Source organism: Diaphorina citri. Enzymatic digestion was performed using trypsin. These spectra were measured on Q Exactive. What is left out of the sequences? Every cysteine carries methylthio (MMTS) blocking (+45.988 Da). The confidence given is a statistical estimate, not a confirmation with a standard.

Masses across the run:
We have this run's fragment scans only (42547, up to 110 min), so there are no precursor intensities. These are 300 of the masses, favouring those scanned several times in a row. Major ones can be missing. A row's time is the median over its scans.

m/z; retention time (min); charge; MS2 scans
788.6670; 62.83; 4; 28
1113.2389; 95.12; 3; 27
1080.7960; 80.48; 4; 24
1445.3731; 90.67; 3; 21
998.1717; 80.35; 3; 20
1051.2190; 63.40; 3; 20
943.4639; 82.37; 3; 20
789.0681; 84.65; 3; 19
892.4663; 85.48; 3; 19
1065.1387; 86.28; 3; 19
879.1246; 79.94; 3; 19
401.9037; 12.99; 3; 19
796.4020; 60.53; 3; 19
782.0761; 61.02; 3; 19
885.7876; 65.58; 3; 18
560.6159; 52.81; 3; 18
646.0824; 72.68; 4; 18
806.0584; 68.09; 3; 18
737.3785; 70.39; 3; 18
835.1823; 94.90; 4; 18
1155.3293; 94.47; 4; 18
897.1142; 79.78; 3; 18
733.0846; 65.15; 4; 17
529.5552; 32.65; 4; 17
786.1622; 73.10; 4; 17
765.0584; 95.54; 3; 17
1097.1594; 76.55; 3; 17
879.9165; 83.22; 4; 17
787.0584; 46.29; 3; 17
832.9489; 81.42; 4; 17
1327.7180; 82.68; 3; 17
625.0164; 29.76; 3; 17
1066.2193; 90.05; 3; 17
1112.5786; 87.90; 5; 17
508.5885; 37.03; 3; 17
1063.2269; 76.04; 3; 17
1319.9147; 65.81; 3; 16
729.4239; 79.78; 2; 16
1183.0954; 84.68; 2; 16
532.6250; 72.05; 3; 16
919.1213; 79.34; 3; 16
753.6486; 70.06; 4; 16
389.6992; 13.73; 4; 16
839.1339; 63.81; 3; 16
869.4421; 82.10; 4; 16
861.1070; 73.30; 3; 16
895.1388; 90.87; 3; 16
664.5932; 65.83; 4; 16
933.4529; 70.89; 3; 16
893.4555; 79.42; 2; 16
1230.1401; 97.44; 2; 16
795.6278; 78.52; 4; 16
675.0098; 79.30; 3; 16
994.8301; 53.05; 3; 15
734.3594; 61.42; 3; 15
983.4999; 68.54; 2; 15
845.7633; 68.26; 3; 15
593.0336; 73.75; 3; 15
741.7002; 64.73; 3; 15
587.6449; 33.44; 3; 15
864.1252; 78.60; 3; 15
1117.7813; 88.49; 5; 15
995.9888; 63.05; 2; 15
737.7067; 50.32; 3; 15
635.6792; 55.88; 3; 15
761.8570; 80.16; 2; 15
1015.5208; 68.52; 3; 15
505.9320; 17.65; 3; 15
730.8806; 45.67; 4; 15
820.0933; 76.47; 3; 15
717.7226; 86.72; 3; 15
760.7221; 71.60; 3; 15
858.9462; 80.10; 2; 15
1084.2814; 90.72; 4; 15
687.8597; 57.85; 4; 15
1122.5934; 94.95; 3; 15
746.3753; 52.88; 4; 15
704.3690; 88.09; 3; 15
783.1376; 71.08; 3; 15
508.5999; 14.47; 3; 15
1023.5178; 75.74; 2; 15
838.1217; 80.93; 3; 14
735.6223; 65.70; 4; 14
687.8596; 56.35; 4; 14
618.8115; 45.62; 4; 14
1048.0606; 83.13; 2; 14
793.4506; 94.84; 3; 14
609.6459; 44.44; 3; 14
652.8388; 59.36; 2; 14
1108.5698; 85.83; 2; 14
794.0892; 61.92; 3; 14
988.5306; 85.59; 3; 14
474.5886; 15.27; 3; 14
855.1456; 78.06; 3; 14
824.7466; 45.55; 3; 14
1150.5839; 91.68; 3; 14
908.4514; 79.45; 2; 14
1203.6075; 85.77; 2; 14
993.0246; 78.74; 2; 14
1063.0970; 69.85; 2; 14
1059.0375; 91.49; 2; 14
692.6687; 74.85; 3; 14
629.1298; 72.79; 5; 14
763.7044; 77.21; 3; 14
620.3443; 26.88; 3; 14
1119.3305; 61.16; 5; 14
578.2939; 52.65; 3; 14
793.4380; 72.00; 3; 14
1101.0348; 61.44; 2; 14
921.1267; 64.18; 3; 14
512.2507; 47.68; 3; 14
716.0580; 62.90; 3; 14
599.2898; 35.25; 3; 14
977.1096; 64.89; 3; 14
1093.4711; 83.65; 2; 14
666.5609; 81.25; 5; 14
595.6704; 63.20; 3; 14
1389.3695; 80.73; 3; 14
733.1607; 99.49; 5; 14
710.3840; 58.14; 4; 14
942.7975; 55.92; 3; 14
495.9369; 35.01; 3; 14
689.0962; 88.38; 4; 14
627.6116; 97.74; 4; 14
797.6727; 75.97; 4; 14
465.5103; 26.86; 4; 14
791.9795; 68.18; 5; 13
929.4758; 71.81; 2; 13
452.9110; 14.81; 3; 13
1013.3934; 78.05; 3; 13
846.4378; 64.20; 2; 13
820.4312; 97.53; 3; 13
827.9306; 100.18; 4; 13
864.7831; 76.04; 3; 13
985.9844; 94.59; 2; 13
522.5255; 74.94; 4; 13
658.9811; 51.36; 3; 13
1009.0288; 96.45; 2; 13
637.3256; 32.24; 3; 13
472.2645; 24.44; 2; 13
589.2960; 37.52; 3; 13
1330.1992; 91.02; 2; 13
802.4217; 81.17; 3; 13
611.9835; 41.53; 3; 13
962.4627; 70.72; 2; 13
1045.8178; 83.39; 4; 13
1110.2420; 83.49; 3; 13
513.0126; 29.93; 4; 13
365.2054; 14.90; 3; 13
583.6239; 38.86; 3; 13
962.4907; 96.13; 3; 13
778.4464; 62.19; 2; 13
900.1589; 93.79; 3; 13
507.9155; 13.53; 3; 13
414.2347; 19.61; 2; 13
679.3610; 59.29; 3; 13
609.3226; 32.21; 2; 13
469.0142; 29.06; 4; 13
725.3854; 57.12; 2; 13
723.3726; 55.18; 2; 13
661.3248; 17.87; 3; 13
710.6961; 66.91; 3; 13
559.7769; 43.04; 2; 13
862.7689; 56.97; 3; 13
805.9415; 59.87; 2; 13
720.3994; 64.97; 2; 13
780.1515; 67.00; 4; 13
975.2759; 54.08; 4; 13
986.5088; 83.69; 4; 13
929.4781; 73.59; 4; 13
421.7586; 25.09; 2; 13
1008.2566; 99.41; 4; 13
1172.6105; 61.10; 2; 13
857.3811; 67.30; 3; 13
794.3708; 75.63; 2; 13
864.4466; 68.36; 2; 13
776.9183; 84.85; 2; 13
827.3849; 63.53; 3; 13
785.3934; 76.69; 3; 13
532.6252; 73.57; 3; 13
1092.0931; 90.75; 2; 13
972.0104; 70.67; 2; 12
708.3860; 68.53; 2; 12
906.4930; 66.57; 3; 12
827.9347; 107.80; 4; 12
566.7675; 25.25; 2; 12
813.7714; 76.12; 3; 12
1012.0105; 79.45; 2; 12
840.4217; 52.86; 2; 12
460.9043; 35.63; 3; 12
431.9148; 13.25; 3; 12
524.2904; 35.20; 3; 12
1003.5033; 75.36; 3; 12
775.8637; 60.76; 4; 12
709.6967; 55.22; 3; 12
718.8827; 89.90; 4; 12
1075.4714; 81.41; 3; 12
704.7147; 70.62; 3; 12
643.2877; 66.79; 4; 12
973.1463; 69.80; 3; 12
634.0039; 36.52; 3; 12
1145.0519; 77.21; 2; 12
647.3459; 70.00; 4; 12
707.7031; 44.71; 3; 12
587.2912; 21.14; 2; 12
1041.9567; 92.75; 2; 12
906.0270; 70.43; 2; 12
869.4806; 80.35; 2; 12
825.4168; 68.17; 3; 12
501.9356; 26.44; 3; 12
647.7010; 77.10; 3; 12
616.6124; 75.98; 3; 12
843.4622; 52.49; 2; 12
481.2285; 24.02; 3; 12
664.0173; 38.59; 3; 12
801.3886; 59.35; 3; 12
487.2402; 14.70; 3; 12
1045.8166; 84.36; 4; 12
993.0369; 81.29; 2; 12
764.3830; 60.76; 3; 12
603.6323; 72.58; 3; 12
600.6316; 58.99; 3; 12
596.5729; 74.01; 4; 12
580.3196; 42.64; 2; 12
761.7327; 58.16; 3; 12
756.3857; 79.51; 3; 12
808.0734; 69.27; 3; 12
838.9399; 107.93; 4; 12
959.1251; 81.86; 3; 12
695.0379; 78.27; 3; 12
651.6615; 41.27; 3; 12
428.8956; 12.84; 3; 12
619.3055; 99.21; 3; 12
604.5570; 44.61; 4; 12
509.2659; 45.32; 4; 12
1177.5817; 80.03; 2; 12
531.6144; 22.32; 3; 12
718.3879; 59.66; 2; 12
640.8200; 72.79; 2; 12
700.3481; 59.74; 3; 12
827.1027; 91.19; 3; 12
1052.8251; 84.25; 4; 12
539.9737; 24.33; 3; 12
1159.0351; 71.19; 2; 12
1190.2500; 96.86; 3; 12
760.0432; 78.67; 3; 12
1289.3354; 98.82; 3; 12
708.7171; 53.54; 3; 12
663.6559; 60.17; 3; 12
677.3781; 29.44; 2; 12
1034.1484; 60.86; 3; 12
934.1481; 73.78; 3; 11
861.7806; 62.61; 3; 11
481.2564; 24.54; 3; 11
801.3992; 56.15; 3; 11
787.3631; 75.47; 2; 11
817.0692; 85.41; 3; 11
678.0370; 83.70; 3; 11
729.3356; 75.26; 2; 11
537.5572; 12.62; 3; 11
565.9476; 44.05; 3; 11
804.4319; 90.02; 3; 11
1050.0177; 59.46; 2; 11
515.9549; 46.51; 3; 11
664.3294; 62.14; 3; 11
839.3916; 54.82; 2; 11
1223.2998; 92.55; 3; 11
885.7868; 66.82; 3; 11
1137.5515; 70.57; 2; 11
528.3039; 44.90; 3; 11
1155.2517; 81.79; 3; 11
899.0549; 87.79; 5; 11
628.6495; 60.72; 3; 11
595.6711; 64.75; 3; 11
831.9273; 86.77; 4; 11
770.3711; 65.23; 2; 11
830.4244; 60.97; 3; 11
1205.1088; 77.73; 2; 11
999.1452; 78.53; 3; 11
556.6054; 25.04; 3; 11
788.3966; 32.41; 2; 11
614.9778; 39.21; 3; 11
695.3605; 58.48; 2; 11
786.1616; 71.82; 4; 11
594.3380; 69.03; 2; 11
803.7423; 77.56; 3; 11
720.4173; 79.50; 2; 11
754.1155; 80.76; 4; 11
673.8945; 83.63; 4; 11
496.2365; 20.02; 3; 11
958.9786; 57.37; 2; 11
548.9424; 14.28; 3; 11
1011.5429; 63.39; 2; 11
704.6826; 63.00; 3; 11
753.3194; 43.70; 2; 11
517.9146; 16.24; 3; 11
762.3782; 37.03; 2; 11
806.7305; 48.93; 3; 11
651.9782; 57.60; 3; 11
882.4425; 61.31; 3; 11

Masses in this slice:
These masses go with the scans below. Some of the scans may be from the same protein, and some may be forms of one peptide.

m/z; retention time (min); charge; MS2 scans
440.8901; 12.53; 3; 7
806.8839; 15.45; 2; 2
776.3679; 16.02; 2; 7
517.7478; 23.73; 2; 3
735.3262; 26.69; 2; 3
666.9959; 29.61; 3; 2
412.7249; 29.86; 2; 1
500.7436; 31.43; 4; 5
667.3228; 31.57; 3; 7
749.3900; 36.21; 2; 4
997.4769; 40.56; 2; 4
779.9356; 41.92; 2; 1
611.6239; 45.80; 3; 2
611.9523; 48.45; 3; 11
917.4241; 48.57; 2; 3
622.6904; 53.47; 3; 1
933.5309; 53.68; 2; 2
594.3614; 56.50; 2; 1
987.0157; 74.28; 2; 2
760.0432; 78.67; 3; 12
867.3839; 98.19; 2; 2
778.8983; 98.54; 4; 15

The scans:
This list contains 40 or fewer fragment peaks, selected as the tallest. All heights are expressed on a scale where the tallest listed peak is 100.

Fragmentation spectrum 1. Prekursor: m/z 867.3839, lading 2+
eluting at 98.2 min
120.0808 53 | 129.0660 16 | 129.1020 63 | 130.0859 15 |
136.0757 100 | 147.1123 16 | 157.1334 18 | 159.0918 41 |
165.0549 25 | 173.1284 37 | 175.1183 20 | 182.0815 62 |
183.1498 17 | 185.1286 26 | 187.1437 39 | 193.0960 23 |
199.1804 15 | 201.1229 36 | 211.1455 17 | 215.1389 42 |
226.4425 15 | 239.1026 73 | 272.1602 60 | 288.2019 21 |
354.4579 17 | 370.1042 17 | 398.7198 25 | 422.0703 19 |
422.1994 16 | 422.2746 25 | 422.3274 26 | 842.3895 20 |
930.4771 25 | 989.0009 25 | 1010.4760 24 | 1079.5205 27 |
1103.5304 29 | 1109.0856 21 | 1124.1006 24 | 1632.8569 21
Fragment ions: no assignments
Likeliest peptide: no reliable match

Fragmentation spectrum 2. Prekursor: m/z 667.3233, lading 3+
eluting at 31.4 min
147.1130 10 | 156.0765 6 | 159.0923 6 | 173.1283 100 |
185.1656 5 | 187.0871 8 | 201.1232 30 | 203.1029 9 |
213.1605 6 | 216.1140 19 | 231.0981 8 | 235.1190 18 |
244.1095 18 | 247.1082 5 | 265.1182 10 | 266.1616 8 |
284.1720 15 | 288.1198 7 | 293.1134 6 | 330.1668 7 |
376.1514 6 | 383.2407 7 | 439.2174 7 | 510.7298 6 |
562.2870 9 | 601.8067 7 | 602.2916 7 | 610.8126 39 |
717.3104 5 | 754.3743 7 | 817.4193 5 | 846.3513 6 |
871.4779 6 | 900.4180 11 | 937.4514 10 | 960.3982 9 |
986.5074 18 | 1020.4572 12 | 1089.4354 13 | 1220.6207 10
Fragment ions: y1 (147.11) | a2 (173.13) | b2 (201.12) | PH internal (235.12) | YT-H2O internal (247.11) | YT internal (265.12) | y2-H2O (266.16) | y2 (284.17) | TAD internal (288.12) | EY internal (293.11) | b3 (330.17) | y3 (383.24) | y10^2+ (562.29) | y11^2+ (610.81) | y14^2+ (754.37) | y8 (871.48) | y16^2+ (900.42) | y9 (986.51) | y11 (1220.62)
Likeliest peptide: TVEYTADPHN(deam)GFNAVVHK, 98%

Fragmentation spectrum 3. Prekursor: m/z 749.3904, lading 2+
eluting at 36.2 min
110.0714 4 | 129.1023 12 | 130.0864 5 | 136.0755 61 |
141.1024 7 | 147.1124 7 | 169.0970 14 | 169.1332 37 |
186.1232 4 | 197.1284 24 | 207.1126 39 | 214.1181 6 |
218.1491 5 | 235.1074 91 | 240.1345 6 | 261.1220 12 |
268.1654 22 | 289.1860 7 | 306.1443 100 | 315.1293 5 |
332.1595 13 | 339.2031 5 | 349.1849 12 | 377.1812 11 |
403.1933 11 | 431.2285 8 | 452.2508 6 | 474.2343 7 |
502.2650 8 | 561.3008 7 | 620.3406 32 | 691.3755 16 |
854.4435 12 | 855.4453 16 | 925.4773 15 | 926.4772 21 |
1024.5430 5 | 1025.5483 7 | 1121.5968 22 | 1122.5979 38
Fragment ions: y1-H2O (129.10) | y1-NH3 (130.09) | imm(Y) (136.08) | AP-CO internal (141.10) | y1 (147.11) | AP internal (169.10) | PV-CO internal (169.13) | PV internal (197.13) | a2 (207.11) | AAA internal (214.12) | y2 (218.15) | b2 (235.11) | AAP internal (240.13) | APV internal (268.17) | y3 (289.19) | b3 (306.14) | YAP internal (332.16) | AAPV internal (339.20) | a4 (349.18) | b4 (377.18) | PVAY internal (431.23) | y4 (452.25) | b5 (474.23) | PVAYA internal (502.27) | y11^2+ (561.30) | y6 (620.34) | y7 (691.38) | y8 (854.44) | y9 (925.48) | y10 (1024.54) | y11 (1121.60)
Likeliest peptide: YAAAPVAYAPAYAAK, 99%

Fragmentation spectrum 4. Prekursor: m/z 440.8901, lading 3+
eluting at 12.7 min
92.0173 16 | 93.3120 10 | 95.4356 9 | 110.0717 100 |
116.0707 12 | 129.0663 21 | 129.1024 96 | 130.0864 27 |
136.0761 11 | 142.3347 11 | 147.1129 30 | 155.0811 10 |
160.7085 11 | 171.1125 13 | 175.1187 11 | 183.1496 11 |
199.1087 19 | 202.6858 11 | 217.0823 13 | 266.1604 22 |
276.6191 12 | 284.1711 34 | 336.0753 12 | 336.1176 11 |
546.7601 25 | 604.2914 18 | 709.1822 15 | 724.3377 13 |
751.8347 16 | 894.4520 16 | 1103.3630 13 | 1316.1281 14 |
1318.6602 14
Fragment ions: no assignments
Likeliest peptide: unknown

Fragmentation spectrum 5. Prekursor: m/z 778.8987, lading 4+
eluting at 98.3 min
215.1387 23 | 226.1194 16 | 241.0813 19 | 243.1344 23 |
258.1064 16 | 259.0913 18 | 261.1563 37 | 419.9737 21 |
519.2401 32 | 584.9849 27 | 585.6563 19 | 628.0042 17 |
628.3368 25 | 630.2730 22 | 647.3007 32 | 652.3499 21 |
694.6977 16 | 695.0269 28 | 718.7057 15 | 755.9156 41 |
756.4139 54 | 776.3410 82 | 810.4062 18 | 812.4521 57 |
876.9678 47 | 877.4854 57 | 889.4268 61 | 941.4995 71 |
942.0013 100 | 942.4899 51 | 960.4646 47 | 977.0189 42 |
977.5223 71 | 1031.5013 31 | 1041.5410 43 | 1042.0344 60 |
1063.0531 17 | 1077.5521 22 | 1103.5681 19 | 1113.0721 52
Fragment ions: no assignments
Likeliest peptide: unknown

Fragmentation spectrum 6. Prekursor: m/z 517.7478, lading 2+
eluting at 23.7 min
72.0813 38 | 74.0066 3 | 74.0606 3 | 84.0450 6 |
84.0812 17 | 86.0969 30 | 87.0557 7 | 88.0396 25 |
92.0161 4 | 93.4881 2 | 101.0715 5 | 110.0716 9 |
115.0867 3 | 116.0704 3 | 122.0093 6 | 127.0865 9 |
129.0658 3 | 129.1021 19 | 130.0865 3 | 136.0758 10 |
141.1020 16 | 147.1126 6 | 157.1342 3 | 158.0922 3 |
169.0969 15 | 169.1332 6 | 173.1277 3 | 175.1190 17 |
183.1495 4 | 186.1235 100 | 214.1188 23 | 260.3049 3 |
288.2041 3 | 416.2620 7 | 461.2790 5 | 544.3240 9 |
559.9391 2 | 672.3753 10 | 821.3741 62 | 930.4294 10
Fragment ions: imm(V) (72.08) | imm(Q-NH3) (84.05) | imm(L/I) (86.10) | a1 (87.06) | imm(Q) (101.07) | y1-NH3 (158.09) | y1 (175.12) | a2 (186.12) | b2 (214.12) | y2 (288.20) | y3 (416.26) | y4 (544.32) | y5 (672.38) | y6 (821.37)
Likeliest peptide: NVCQQQLR, 99%

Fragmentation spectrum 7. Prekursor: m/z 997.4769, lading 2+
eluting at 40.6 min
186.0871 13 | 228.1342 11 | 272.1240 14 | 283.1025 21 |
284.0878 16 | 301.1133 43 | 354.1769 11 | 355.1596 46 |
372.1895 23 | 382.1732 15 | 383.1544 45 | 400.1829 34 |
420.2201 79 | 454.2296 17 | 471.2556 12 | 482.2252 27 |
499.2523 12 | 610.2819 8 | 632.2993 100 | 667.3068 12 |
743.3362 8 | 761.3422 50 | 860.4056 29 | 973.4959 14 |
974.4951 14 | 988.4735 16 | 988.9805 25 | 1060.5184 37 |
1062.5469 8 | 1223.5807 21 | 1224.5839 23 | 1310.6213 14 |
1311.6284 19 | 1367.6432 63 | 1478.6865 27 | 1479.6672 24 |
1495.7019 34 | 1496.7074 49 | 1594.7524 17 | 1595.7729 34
Fragment ions: b2 (186.09) | VQ internal (228.13) | GDV internal (272.12) | b3-H2O (283.10) | b3-NH3 (284.09) | b3 (301.11) | a4 (372.19) | b4-H2O (382.17) | b4-NH3 (383.15) | b4 (400.18) | y4 (420.22) | a5 (471.26) | b5-NH3 (482.23) | b5 (499.25) | b6-NH3 (610.28) | y6 (632.30) | b7-NH3 (667.31) | y7-H2O (743.34) | y7 (761.34) | y8 (860.41) | y9 (973.50) | y9 13C (974.50) | parent-H2O^2+ (988.47) | parent-H2O^2+ 13C (988.98) | y10 (1060.52) | y11 (1223.58) | y11 13C (1224.58) | y12 (1310.62) | y12 13C (1311.63) | y13 (1367.64) | y14-NH3 (1478.69) | y14 (1495.70) | y14 13C (1496.71)
Likeliest peptide: QGDVVQGSYSLVEPDGSTR, 99%

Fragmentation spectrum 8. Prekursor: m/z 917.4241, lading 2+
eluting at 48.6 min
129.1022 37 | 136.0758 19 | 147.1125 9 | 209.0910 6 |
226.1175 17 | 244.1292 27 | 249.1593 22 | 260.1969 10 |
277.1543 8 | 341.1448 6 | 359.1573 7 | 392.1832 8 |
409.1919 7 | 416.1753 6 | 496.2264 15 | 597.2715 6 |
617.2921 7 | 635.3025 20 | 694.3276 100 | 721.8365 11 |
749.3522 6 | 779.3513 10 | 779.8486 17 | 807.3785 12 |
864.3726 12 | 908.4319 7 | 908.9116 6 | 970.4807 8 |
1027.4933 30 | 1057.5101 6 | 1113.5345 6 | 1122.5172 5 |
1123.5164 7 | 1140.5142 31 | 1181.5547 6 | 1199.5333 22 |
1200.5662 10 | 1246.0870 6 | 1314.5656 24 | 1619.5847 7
Fragment ions: y1-H2O (129.10) | imm(Y) (136.08) | y1 (147.11) | DK internal (244.13) | a2 (249.16) | y2 (260.20) | b2 (277.15) | DKD internal (359.16) | b3 (392.18) | y3 (409.19) | DKDG internal (416.18) | y4 (496.23) | y5 (597.27) | b5-H2O (617.29) | b5 (635.30) | y6 (694.33) | y13^2+ (721.84) | y14^2+ (779.35) | y14^2+ 13C (779.85) | b8 (864.37) | parent-H2O^2+ (908.43) | parent-NH3^2+ (908.91) | y8 (970.48) | y9 (1027.49) | b10-H2O (1122.52) | b10-H2O 13C (1123.52) | b10 (1140.51) | y11 (1199.53) | y12 (1314.57)
Likeliest peptide: LYDKDGN(deam)GYIPTSCLK, 95%

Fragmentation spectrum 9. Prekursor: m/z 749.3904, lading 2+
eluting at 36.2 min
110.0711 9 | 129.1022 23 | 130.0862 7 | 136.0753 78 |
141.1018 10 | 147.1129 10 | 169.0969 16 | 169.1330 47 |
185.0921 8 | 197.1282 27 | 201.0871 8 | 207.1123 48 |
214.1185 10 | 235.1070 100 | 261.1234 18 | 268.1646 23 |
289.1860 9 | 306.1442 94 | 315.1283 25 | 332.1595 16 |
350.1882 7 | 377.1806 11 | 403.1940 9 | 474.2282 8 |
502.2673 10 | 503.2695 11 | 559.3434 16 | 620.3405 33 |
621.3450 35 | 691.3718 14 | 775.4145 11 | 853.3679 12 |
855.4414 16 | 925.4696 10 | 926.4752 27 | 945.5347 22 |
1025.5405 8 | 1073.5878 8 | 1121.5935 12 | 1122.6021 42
The same precursor as scan 3 and at about the same time. Recurring here: that scan's b4, b5, y1, y3, y6, y7, y9 and y11.
Fragment ions: y1-H2O (129.10) | y1-NH3 (130.09) | imm(Y) (136.08) | AP-CO internal (141.10) | y1 (147.11) | AP internal (169.10) | PV-CO internal (169.13) | PV internal (197.13) | a2 (207.11) | AAA internal (214.12) | b2 (235.11) | APV internal (268.16) | y3 (289.19) | b3 (306.14) | YAP internal (332.16) | b4 (377.18) | AYAP internal (403.19) | b5 (474.23) | PVAYA internal (502.27) | y6 (620.34) | y7 (691.37) | y9 (925.47) | y11 (1121.59)
Likeliest peptide: YAAAPVAYAPAYAAK, 99%

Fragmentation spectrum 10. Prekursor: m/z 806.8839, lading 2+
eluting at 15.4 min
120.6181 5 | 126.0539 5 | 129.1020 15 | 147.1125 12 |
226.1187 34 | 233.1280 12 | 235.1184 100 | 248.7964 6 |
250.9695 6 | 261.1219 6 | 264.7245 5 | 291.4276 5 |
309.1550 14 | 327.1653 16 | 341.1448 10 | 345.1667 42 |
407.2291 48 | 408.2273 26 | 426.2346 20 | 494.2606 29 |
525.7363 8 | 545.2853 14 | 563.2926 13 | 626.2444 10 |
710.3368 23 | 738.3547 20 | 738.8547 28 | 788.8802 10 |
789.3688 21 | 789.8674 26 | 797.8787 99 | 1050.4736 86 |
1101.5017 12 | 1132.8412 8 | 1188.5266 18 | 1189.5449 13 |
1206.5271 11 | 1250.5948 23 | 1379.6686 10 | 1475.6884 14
Fragment ions: y1-H2O (129.10) | y1 (147.11) | PQ internal (226.12) | PY-CO internal (233.13) | b2 (235.12) | PY internal (261.12) | PQT-H2O internal (309.16) | PQT internal (327.17) | PQD internal (341.14) | b3-H2O (345.17) | y3 (407.23) | PQTV internal (426.23) | y4 (494.26) | y9^2+ (525.74) | b5-H2O (545.29) | b5 (563.29) | y6 (710.34) | y13^2+ (738.35) | y13^2+ 13C (738.85) | parent-H2O^2+ (797.88) | y9 (1050.47) | b10-H2O (1101.50) | b11-H2O (1188.53) | b11 (1206.53) | y11 (1250.59) | y13 (1475.69)
Likeliest peptide: HPQTVPQDSESPYK, 99%

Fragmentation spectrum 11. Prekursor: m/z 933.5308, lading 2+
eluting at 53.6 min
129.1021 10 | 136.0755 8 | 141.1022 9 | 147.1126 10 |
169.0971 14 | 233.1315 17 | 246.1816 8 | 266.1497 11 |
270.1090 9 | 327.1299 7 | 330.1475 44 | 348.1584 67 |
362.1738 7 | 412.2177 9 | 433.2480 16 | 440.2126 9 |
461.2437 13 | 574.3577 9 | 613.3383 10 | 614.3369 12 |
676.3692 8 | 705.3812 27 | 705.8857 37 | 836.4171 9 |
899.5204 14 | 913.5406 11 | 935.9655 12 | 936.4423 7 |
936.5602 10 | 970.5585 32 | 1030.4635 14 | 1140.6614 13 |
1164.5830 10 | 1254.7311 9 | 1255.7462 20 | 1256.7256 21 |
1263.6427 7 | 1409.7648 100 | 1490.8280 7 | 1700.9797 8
Fragment ions: y1-H2O (129.10) | imm(Y) (136.08) | a2 (141.10) | y1 (147.11) | b2 (169.10) | y2 (246.18) | b3 (266.15) | b6 (613.34)
Likeliest peptide: APPLYAPAPVAYAAAPVVK, 45%; alternatively another sequence or form, 55%

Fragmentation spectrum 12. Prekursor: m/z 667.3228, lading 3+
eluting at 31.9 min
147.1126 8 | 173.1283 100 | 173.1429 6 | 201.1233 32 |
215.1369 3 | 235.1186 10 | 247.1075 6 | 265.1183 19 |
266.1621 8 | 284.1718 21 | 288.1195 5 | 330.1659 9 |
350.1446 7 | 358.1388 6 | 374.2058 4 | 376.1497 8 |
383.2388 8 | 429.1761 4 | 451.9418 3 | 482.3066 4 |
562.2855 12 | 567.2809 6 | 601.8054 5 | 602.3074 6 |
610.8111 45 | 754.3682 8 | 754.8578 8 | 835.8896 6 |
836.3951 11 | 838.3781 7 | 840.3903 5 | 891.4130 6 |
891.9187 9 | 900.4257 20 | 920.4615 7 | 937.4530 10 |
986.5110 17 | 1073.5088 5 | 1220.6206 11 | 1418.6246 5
Same precursor as scan 2. Shared peaks include scan 2's y2, y3, y9, y10^2+, y11, y11^2+, y14^2+ and y16^2+.
Fragment ions: y1 (147.11) | a2 (173.13) | b2 (201.12) | PH internal (235.12) | YT-H2O internal (247.11) | YT internal (265.12) | y2-H2O (266.16) | y2 (284.17) | TAD internal (288.12) | b3 (330.17) | DPH internal (350.14) | y3 (383.24) | y4 (482.31) | y10^2+ (562.29) | y11^2+ (610.81) | y14^2+ (754.37) | y16-H2O^2+ (891.41) | y16-H2O^2+ 13C (891.92) | y16^2+ (900.43) | y9 (986.51) | y11 (1220.62)
Likeliest peptide: TVEYTADPHN(deam)GFNAVVHK, 80%; alternatively TVEYTADPHNGFN(deam)AVVHK, 10%
The site of the modification is ambiguous.

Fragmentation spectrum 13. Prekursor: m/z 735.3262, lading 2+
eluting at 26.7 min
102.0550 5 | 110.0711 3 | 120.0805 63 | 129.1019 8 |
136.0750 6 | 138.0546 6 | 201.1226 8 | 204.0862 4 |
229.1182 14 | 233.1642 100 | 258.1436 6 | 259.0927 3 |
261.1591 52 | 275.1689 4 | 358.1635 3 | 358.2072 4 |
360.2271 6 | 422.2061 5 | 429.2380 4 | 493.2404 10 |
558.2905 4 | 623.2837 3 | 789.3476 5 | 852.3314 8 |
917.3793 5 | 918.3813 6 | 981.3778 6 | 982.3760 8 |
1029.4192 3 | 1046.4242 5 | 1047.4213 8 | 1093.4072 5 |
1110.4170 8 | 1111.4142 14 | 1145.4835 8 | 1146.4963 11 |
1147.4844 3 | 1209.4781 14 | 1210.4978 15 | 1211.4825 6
Fragment ions: imm(E) (102.06) | imm(F) (120.08) | y1-H2O (129.10) | VE-CO internal (201.12) | VE internal (229.12) | a2 (233.16) | y2-NH3 (258.14) | EE internal (259.09) | b2 (261.16) | y2 (275.17) | y3-CH4SO (358.21) | b3 (360.23) | y3 (422.21) | y4 (493.24) | y7 (852.33) | y8-CH4SO (917.38) | y8-CH4SO 13C (918.38) | y8 (981.38) | y9-CH4SO (1046.42) | y9-NH3 (1093.41) | y9 (1110.42) | y10-CH4SO (1145.48) | y10-CH4SO 13C (1146.50) | y10 (1209.48)
Likeliest peptide: FIVEEDDEAM(ox)QK, 99%

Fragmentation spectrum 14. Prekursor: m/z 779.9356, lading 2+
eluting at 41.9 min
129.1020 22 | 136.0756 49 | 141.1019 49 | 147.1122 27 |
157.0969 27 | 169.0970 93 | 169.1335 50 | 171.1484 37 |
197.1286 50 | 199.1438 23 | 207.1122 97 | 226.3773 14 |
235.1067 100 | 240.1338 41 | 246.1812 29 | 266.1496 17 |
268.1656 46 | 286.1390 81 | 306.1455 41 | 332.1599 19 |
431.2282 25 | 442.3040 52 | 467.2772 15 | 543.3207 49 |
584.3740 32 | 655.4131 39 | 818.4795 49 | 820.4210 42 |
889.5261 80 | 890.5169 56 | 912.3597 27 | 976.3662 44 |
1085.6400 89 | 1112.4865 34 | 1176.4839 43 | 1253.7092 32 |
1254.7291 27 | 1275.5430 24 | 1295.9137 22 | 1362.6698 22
Fragment ions: y1-H2O (129.10) | imm(Y) (136.08) | AP-CO internal (141.10) | y1 (147.11) | AP internal (169.10) | PV-CO internal (169.13) | VV-CO internal (171.15) | PV internal (197.13) | VV internal (199.14) | a2 (207.11) | b2 (235.11) | APA internal (240.13) | y2 (246.18) | PAP internal (266.15) | APV internal (268.17) | b3 (306.15) | YAP internal (332.16) | PVAY internal (431.23) | y4 (442.30) | y11^2+ (543.32) | y6 (584.37) | y7 (655.41) | y8 (818.48) | y9 (889.53) | y11 (1085.64) | y13 (1253.71)
Likeliest peptide: AYAPAPVAYAAAPVVK, 99%

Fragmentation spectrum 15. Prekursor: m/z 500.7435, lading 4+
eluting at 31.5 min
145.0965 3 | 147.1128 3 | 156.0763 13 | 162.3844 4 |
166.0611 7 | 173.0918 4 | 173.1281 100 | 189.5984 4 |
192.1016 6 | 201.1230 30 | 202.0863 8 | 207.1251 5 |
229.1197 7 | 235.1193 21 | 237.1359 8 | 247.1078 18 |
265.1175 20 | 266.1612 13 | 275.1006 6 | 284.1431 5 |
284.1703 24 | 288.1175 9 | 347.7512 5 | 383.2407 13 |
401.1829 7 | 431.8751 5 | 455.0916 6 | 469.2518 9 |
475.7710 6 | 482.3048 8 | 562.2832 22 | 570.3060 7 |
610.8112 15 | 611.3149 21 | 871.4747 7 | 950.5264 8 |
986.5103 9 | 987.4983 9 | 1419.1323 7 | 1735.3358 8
Same neutral mass as scan 2, at another charge and at about the same time. The peaks in common include scan 2's b2, y1, y2, y3, y8, y9, y10^2+ and y11^2+.
Fragment ions: TA-CO internal (145.10) | y1 (147.11) | TA internal (173.09) | a2 (173.13) | b2 (201.12) | PH-CO internal (207.13) | VE internal (229.12) | PH internal (235.12) | VH internal (237.14) | YT-H2O internal (247.11) | YT internal (265.12) | y2-H2O (266.16) | y2 (284.17) | TAD internal (288.12) | y3 (383.24) | y4 (482.30) | y10^2+ (562.28) | y11^2+ (610.81) | y11^2+ 13C (611.31) | y8 (871.47) | y9 (986.51)
Likeliest peptide: TVEYTADPHN(deam)GFNAVVHK, 98%

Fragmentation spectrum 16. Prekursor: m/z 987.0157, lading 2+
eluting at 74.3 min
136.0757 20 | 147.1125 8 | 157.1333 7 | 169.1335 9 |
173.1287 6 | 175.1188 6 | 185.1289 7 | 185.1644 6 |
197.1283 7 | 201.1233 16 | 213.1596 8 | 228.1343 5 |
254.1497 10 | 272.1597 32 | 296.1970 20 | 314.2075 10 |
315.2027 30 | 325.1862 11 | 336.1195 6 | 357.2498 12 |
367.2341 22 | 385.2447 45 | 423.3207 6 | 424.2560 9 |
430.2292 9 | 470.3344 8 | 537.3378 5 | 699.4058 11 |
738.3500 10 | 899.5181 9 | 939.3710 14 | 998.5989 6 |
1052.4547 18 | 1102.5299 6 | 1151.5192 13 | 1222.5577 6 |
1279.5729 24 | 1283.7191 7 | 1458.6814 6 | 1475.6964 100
Fragment ions: y1 (147.11) | LA-CO internal (157.13) | PV-CO internal (169.13) | a2 (173.13) | LA internal (185.13) | VI-CO internal (185.16) | PV internal (197.13) | b2 (201.12) | VI internal (213.16) | IN internal (228.13) | PVG internal (254.15) | SLA internal (272.16) | b3-H2O (296.20) | b3 (314.21) | PVGA internal (325.19) | a4 (357.25) | b4-H2O (367.23) | b4 (385.24) | PVGAV internal (424.26) | PVGAVI internal (537.34) | y15^2+ (738.35) | y9 (939.37) | y10 (1052.45) | y11 (1151.52) | y12 (1222.56) | y13 (1279.57) | y15-NH3 (1458.68) | y15 (1475.70)
Likeliest peptide: ISLALPVGAVINCADNTGAK, 99%

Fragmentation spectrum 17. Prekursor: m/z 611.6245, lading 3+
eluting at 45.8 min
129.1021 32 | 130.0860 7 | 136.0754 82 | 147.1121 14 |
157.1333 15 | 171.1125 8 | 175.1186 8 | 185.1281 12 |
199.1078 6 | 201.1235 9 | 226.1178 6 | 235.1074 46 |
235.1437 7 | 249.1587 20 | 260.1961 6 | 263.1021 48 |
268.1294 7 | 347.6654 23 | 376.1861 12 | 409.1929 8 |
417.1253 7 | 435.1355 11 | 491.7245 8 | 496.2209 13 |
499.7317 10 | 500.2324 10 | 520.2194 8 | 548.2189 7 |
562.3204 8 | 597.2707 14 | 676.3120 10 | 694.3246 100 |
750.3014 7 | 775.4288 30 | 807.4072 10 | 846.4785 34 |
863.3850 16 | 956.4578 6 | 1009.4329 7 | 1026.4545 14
Compared with scan 8, the neutral mass is about 0.98 Da lighter. Shared peaks include that scan's y1, y2, y3, y4, y5 and y6. Shifted by that mass: scan 8's b8 to 863.39.
Fragment ions: y1-H2O (129.10) | y1-NH3 (130.09) | imm(Y) (136.08) | y1 (147.11) | PT-CO internal (171.11) | PT internal (199.11) | a2 (249.16) | y2 (260.20) | y6^2+ (347.67) | y3 (409.19) | PTSC internal (435.14) | y4 (496.22) | PTSCL internal (548.22) | y5 (597.27) | y6-H2O (676.31) | y6 (694.32) | y7 (807.41) | b8 (863.39) | b9 (1026.45)
Likeliest peptide: LYDKDGNGYIPTSCLK, 99%

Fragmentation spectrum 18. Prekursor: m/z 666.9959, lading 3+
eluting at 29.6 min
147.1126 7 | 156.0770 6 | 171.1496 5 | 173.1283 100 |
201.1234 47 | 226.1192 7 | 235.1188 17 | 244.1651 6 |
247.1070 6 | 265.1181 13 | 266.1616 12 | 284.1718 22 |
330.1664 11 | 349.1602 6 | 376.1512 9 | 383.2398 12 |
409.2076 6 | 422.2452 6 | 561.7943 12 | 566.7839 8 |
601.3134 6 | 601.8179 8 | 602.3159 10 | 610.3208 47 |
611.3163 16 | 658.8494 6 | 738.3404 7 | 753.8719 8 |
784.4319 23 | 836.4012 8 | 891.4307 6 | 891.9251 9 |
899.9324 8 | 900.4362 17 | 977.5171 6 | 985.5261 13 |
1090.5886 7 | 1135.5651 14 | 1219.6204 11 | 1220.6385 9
Against scan 15, the neutral mass is about 0.98 Da lighter. The peaks in common include scan 15's b2, y1, y2 and y3. Moved by the same mass, divided by the ion's charge: that scan's y9 to 985.53, y10^2+ to 561.79, y11^2+ to 610.32.
Fragment ions: y1 (147.11) | a2 (173.13) | b2 (201.12) | PH internal (235.12) | YT-H2O internal (247.11) | YT internal (265.12) | y2-H2O (266.16) | y2 (284.17) | b3 (330.17) | PHN internal (349.16) | y3 (383.24) | y10^2+ (561.79) | y11^2+ (610.32) | y14^2+ (753.87) | y16^2+ (899.93) | y9 (985.53)
Likeliest peptide: TVEYTADPHNGFNAVVHK, 99%

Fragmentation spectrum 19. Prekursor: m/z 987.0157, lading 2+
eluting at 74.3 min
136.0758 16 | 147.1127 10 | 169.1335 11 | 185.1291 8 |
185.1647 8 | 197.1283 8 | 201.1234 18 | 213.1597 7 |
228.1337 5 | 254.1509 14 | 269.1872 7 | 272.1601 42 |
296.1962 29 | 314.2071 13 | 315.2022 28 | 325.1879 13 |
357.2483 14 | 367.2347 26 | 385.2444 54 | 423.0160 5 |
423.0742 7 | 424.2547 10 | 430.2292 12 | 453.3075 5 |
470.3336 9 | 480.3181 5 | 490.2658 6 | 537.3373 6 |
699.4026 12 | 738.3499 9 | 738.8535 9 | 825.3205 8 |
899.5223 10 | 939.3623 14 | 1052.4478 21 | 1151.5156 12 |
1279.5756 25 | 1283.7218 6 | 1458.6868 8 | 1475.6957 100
The same precursor as scan 16 and at about the same time. Recurring here: scan 16's b4, y1, y9, y10, y11, y13, y15 and y15^2+.
Fragment ions: y1 (147.11) | PV-CO internal (169.13) | LA internal (185.13) | VI-CO internal (185.16) | PV internal (197.13) | b2 (201.12) | VI internal (213.16) | IN internal (228.13) | PVG internal (254.15) | SLA internal (272.16) | b3-H2O (296.20) | b3 (314.21) | PVGA internal (325.19) | a4 (357.25) | b4-H2O (367.23) | b4 (385.24) | PVGAV internal (424.25) | b5-H2O (480.32) | y5 (490.27) | PVGAVI internal (537.34) | y15^2+ (738.35) | y15^2+ 13C (738.85) | y8 (825.32) | y9 (939.36) | y10 (1052.45) | y11 (1151.52) | y13 (1279.58) | y15 (1475.70)
Likeliest peptide: ISLALPVGAVINCADNTGAK, 99%

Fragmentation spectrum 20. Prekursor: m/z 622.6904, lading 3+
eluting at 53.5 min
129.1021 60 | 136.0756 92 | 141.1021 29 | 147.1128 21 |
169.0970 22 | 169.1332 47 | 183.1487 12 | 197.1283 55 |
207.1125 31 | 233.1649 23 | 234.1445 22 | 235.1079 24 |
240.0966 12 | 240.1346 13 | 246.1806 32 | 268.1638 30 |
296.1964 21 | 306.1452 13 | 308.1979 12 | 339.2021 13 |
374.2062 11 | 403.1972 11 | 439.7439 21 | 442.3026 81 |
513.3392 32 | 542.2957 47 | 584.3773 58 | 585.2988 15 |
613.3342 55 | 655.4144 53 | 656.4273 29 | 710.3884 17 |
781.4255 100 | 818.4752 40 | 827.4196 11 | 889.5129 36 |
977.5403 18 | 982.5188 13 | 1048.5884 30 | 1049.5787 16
Fragment ions: y1-H2O (129.10) | imm(Y) (136.08) | a2 (141.10) | y1 (147.11) | b2 (169.10) | PV-CO internal (169.13) | PV internal (197.13) | YA-CO internal (207.11) | YA internal (235.11) | APA internal (240.13) | y2 (246.18) | APV internal (268.16) | PVV internal (296.20) | AYA internal (306.15) | PPL internal (308.20) | APVA internal (339.20) | PLY internal (374.21) | YAPA internal (403.20) | y4 (442.30) | y5 (513.34) | b5 (542.30) | y6 (584.38) | b6 (613.33) | y7 (655.41) | b7 (710.39) | b8 (781.43) | y8 (818.48) | y9 (889.51) | b10 (977.54) | b11 (1048.59)
Likeliest peptide: APPLYAPAPVAYAAAPVVK, 98%

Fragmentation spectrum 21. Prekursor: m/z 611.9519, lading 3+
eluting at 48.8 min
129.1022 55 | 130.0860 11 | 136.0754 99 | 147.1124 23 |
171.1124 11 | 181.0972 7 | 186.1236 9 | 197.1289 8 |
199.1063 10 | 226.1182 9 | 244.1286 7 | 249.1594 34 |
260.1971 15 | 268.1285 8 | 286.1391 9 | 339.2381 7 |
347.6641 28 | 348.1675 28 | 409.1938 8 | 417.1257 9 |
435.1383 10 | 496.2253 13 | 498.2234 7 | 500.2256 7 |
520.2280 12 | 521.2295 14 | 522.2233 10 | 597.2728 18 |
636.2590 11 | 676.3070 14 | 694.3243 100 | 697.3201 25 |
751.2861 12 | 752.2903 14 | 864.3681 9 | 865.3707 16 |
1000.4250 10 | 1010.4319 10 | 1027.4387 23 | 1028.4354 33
The same neutral mass as scan 8, in a different charge state and at about the same time. The peaks in common include that scan's b8, y1, y2, y3, y4, y5 and y6.
Fragment ions: y1-H2O (129.10) | y1-NH3 (130.09) | imm(Y) (136.08) | y1 (147.11) | PT-CO internal (171.11) | PT-H2O internal (181.10) | PT internal (199.11) | DK internal (244.13) | a2 (249.16) | y2 (260.20) | PTS-H2O internal (268.13) | PTS internal (286.14) | y6^2+ (347.66) | y3 (409.19) | PTSC internal (435.14) | y4 (496.23) | y5 (597.27) | y6-H2O (676.31) | y6 (694.32) | b8 (864.37) | b9 (1027.44)
Likeliest peptide: LYDKDGN(deam)GYIPTSCLK, 90%

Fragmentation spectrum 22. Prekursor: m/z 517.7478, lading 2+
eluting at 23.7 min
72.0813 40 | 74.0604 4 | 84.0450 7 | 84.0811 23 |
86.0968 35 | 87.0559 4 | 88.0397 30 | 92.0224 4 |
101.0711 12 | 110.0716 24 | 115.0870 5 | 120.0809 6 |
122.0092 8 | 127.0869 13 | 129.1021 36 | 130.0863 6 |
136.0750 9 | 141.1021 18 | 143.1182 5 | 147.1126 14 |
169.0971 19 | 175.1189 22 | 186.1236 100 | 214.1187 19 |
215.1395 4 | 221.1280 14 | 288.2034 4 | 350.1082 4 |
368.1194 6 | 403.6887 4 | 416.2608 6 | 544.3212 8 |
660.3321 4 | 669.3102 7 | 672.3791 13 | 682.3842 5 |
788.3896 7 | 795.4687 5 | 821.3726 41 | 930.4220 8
The same precursor as scan 6 and at about the same time. Shared peaks include that scan's b2, y1, y2, y3, y4, y5 and y6.
Fragment ions: imm(V) (72.08) | imm(Q-NH3) (84.05) | imm(L/I) (86.10) | a1 (87.06) | imm(Q) (101.07) | y1 (175.12) | a2 (186.12) | b2 (214.12) | y2 (288.20) | y3 (416.26) | y4 (544.32) | y5 (672.38) | y6 (821.37)
Likeliest peptide: NVCQQQLR, 99%

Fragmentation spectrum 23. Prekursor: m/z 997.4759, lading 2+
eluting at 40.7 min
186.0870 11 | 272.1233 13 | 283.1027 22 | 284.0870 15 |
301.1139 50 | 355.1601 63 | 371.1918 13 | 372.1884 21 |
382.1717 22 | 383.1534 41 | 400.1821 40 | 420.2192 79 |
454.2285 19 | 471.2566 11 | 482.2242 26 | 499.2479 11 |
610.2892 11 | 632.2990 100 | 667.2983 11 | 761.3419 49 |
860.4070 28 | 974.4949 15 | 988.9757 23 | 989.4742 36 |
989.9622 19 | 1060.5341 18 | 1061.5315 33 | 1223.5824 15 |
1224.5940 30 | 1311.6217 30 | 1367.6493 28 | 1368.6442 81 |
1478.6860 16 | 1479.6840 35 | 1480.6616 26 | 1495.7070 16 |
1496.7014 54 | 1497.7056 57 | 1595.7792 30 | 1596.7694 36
Same precursor as scan 7 and at about the same time. Shared peaks include that scan's y4, y6, y7, y8, y10, y11, y13 and y14.
Fragment ions: b2 (186.09) | GDV internal (272.12) | b3-H2O (283.10) | b3-NH3 (284.09) | b3 (301.11) | GDVV internal (371.19) | a4 (372.19) | b4-H2O (382.17) | b4-NH3 (383.15) | b4 (400.18) | y4 (420.22) | a5 (471.26) | b5-NH3 (482.22) | b5 (499.25) | b6-NH3 (610.29) | y6 (632.30) | b7-NH3 (667.30) | y7 (761.34) | y8 (860.41) | y10 (1060.53) | y11 (1223.58) | y13 (1367.65) | y14-NH3 (1478.69) | y14 (1495.71)
Likeliest peptide: QGDVVQGSYSLVEPDGSTR, 99%

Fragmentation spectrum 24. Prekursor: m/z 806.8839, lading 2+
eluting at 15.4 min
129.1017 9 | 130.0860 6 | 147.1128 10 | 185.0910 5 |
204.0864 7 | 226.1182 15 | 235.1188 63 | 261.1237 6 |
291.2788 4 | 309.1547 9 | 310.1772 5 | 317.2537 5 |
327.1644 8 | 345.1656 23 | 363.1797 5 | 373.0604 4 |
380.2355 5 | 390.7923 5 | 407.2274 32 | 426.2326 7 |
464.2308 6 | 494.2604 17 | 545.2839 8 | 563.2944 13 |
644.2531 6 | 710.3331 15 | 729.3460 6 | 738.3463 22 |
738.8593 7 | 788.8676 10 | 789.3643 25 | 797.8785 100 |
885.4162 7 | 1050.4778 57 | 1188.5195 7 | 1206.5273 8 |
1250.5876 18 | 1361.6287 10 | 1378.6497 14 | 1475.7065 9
The same precursor as scan 10 and at about the same time. Recurring here: scan 10's y1, y3, y4, y6, y9, y11, y13 and y13^2+.
Fragment ions: y1-H2O (129.10) | y1-NH3 (130.09) | y1 (147.11) | SP internal (185.09) | PQ internal (226.12) | b2 (235.12) | PY internal (261.12) | PQT-H2O internal (309.15) | y2 (310.18) | PQT internal (327.16) | b3-H2O (345.17) | b3 (363.18) | y3 (407.23) | PQTV internal (426.23) | b4 (464.23) | y4 (494.26) | b5-H2O (545.28) | b5 (563.29) | PQDSES internal (644.25) | y6 (710.33) | y13-H2O^2+ (729.35) | y13^2+ (738.35) | parent-H2O^2+ (797.88) | b8-H2O (885.42) | y9 (1050.48) | b11-H2O (1188.52) | b11 (1206.53) | y11 (1250.59) | y12-NH3 (1361.63) | y12 (1378.65) | y13 (1475.71)
Likeliest peptide: HPQTVPQDSESPYK, 99%

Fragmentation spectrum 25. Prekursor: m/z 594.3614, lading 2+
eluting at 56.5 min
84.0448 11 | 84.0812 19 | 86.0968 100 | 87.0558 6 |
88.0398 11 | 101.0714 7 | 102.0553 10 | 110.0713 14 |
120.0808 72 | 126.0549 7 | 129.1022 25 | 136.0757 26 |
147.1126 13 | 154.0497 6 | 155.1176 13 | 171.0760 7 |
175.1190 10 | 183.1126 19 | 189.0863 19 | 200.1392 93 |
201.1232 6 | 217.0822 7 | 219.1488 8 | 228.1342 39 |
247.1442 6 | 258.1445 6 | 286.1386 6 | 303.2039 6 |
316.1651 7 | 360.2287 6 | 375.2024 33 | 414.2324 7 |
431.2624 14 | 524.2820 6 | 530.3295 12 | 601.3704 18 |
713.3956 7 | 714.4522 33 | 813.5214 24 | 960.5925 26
Fragment ions: imm(Q-NH3) (84.04) | imm(K-NH3) (84.08) | imm(L/I) (86.10) | a1 (87.06) | imm(Q) (101.07) | imm(F) (120.08) | y1-H2O (129.10) | y1 (147.11) | a2 (200.14) | FV-CO internal (219.15) | b2 (228.13) | FV internal (247.14) | y3 (303.20) | LFV internal (360.23) | b3 (375.20) | y4-NH3 (414.23) | y4 (431.26) | y5 (530.33) | y6 (601.37) | y7 (714.45) | y8 (813.52) | y9 (960.59)
Likeliest peptide: NLFVIAVQGVK, 99%

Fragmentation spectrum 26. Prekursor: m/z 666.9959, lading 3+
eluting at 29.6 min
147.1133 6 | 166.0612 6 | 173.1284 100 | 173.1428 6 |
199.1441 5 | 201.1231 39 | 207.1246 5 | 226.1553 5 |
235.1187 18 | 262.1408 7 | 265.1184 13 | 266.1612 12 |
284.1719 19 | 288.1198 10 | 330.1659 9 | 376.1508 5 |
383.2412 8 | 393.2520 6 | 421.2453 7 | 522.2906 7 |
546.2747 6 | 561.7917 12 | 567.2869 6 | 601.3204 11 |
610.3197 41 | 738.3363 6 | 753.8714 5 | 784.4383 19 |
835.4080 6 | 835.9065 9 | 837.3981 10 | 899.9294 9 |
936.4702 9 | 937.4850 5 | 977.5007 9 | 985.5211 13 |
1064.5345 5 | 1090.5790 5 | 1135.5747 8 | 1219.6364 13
The same precursor as scan 18 and at about the same time. The peaks in common include scan 18's y1, y2, y3, y9, y10^2+, y11^2+, y14^2+ and y16^2+.
Fragment ions: y1 (147.11) | a2 (173.13) | VV internal (199.14) | b2 (201.12) | PH-CO internal (207.12) | PH internal (235.12) | YT internal (265.12) | y2-H2O (266.16) | y2 (284.17) | TAD internal (288.12) | b3 (330.17) | y3 (383.24) | y10^2+ (561.79) | y11^2+ (610.32) | y14^2+ (753.87) | y15^2+ (835.41) | y15^2+ 13C (835.91) | y16^2+ (899.93) | y9 (985.52) | y11 (1219.64)
Likeliest peptide: TVEYTADPHNGFNAVVHK, 99%

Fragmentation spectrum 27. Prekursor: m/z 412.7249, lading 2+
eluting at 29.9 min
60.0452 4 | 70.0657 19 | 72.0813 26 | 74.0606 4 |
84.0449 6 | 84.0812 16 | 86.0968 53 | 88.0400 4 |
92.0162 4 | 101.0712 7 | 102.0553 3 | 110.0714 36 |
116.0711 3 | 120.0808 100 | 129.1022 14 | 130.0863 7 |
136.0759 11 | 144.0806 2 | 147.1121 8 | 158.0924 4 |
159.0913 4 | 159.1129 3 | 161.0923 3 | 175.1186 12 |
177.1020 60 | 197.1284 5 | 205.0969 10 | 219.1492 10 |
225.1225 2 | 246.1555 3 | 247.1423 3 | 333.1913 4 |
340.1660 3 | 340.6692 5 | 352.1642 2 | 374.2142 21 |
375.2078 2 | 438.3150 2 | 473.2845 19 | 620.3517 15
Fragment ions: imm(V) (72.08) | imm(Q-NH3) (84.04) | imm(Q) (101.07) | imm(F) (120.08) | y1-NH3 (158.09) | y1 (175.12) | a2 (177.10) | b2 (205.10) | FV-CO internal (219.15) | y2 (246.16) | FV internal (247.14) | b3 (352.16) | y3 (374.21) | y4 (473.28) | y5 (620.35)
Likeliest peptide: GFFVQAR, 99%

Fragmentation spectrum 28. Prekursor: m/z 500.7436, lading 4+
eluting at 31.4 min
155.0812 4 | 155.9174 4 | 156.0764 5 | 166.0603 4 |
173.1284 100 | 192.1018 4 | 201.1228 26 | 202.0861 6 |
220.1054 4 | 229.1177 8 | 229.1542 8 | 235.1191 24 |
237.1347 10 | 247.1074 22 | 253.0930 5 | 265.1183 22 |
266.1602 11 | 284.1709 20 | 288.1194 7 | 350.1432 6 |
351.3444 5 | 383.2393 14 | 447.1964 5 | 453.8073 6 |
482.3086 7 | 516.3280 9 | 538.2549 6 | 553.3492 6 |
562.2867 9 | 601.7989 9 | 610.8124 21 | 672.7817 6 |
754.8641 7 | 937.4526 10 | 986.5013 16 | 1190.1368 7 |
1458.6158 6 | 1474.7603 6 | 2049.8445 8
The same precursor as scan 15 and at about the same time. Recurring here: that scan's b2, y2, y3, y4, y9, y10^2+ and y11^2+.
Fragment ions: a2 (173.13) | b2 (201.12) | VE internal (229.12) | PH internal (235.12) | VH internal (237.13) | YT-H2O internal (247.11) | HN(deam) internal (253.09) | YT internal (265.12) | y2-H2O (266.16) | y2 (284.17) | TAD internal (288.12) | DPH internal (350.14) | y3 (383.24) | y4 (482.31) | y5 (553.35) | y10^2+ (562.29) | y11^2+ (610.81) | y9 (986.50)
Likeliest peptide: TVEYTADPHN(deam)GFNAVVHK, 75%; alternatively TVEYTADPHNGFN(deam)AVVHK, 10%; alternatively another sequence or form, 15%
The site of the modification is ambiguous.

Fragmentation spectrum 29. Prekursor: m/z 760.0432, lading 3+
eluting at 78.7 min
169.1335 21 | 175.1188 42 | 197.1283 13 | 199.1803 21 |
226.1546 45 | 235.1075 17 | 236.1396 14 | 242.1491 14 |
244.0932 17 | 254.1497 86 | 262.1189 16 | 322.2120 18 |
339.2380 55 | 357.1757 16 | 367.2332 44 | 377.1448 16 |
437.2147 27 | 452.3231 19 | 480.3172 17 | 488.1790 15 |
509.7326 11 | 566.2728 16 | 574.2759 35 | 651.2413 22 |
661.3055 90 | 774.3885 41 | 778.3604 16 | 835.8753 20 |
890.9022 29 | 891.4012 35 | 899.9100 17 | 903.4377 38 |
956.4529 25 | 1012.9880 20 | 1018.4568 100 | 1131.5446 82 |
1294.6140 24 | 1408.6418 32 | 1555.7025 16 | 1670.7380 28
Fragment ions: no assignments
Likeliest peptide: no confident match

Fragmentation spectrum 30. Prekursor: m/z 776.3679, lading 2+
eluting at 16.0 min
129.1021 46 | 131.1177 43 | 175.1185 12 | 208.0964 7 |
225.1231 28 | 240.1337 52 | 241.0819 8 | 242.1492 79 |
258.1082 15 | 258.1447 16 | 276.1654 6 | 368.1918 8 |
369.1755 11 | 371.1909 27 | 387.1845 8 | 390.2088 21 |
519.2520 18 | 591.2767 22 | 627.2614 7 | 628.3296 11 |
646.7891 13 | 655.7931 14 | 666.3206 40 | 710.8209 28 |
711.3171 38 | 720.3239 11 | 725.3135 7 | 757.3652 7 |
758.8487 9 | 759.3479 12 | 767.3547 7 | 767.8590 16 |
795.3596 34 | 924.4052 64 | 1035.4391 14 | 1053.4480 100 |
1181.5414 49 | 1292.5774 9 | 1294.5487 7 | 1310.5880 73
Fragment ions: no assignments
Likeliest peptide: no reliable match

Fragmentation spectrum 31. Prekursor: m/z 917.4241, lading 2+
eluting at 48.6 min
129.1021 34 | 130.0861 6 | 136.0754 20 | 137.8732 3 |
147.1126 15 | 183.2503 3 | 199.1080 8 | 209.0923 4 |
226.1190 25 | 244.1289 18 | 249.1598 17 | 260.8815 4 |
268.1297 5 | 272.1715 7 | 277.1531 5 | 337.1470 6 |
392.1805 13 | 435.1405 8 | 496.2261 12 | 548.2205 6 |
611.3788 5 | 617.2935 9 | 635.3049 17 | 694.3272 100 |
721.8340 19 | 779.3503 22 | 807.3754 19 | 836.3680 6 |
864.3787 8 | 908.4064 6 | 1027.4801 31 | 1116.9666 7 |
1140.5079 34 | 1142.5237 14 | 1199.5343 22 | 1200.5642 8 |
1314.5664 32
The same precursor as scan 8 and at about the same time. Shared peaks include scan 8's y1, y4, y6, y9, y11, y12, y13^2+ and y14^2+.
Fragment ions: y1-H2O (129.10) | y1-NH3 (130.09) | imm(Y) (136.08) | y1 (147.11) | PT internal (199.11) | DK internal (244.13) | a2 (249.16) | b2 (277.15) | b3 (392.18) | y4 (496.23) | PTSCL internal (548.22) | b5-H2O (617.29) | b5 (635.30) | y6 (694.33) | y13^2+ (721.83) | y14^2+ (779.35) | b8 (864.38) | parent-H2O^2+ (908.41) | y9 (1027.48) | b10 (1140.51) | y10 (1142.52) | y11 (1199.53) | y12 (1314.57)
Likeliest peptide: LYDKDGN(deam)GYIPTSCLK, 98%

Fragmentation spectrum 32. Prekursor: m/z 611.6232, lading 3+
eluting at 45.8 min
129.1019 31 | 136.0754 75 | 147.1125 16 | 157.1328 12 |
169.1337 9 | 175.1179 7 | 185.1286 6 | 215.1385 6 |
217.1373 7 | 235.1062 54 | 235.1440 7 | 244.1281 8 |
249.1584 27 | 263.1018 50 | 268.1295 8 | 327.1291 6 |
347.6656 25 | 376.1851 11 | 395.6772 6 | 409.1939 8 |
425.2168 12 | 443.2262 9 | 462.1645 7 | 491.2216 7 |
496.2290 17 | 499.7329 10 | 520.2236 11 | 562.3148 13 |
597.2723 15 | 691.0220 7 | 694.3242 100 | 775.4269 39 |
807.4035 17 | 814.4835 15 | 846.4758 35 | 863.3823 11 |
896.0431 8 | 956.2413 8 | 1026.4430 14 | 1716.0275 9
The same precursor as scan 17 and at about the same time. The peaks in common include scan 17's b9, y1, y3, y4, y5, y6, y6^2+ and y7.
Fragment ions: y1-H2O (129.10) | imm(Y) (136.08) | y1 (147.11) | DK internal (244.13) | a2 (249.16) | y6^2+ (347.67) | y3 (409.19) | y4 (496.23) | y5 (597.27) | y6 (694.32) | y7 (807.40) | b8 (863.38) | b9 (1026.44)
Likeliest peptide: LYDKDGNGYIPTSCLK, 90%

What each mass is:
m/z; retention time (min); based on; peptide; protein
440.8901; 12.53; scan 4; unknown; -
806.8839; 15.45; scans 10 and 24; HPQTVPQDSESPYK; Defense protein Hdd11 (A0A1S3D1V1)
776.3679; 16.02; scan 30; unknown; -
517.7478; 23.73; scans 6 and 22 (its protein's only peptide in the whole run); NVCQQQLR; Phenoloxidase-activating factor 2 (A0A1S3CZF5) (rests on one peptide)
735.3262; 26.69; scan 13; FIVEEDDEAM(ox)QK; Troponin C-like (A0A3Q0J911)
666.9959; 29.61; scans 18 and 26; TVEYTADPHNGFNAVVHK; Cuticle protein 7-like (A0A1S3DIR9)
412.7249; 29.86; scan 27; GFFVQAR; Defense protein Hdd11 (A0A1S3D1V1)
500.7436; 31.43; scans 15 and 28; TVEYTADPHN(deam)GFNAVVHK; Cuticle protein 7-like (A0A1S3DIR9)
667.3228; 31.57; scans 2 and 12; TVEYTADPHN(deam)GFNAVVHK; Cuticle protein 7-like (A0A1S3DIR9)
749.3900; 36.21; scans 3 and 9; YAAAPVAYAPAYAAK; Cuticle protein 7-like (A0A1S3DIR9)
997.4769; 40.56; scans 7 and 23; QGDVVQGSYSLVEPDGSTR; Cuticle protein 7-like (A0A1S3DIR9)
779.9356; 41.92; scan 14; AYAPAPVAYAAAPVVK; Cuticle protein 7-like (A0A1S3DIR9)
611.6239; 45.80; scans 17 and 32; LYDKDGNGYIPTSCLK; Troponin C-like (A0A3Q0J911)
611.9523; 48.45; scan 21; LYDKDGN(deam)GYIPTSCLK; Troponin C-like (A0A3Q0J911)
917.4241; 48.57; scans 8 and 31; LYDKDGN(deam)GYIPTSCLK; Troponin C-like (A0A3Q0J911)
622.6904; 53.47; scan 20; APPLYAPAPVAYAAAPVVK; Cuticle protein 7-like (A0A1S3DIR9)
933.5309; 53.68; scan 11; APPLYAPAPVAYAAAPVVK (only a guess); Cuticle protein 7-like (A0A1S3DIR9), if the peptide is right
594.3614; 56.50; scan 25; NLFVIAVQGVK; Large ribosomal subunit protein uL14 (Q0PXU8)
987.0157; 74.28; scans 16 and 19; ISLALPVGAVINCADNTGAK; Large ribosomal subunit protein uL14 (Q0PXU8)
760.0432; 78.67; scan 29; unknown; -
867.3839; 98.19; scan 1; unknown; -
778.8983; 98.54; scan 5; unknown; -

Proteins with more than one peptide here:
- Scans 2, 3, 7, 9, 12, 14, 15, 18, 20, 23, 26 and 28: 5 peptides of Cuticle protein 7-like (LOC103519424, A0A1S3DIR9). These scans cover residues 19-53, 121-157 and 171-185 of its 194 residues. Scan 11 may belong here too.
- Scans 8, 13, 17, 21, 31 and 32: 2 peptides of Troponin C-like (LOC103516874, A0A3Q0J911). These scans cover residues 105-116 and 124-139 of its 181 residues.
- Scans 10, 24 and 27: 2 peptides of Defense protein Hdd11 (LOC103508820, A0A1S3D1V1). These scans cover residues 36-49 and 77-83 of its 164 residues.
- Scans 16, 19 and 25: 2 peptides of Large ribosomal subunit protein uL14 (Q0PXU8). These scans cover residues 16-46 of its 140 residues.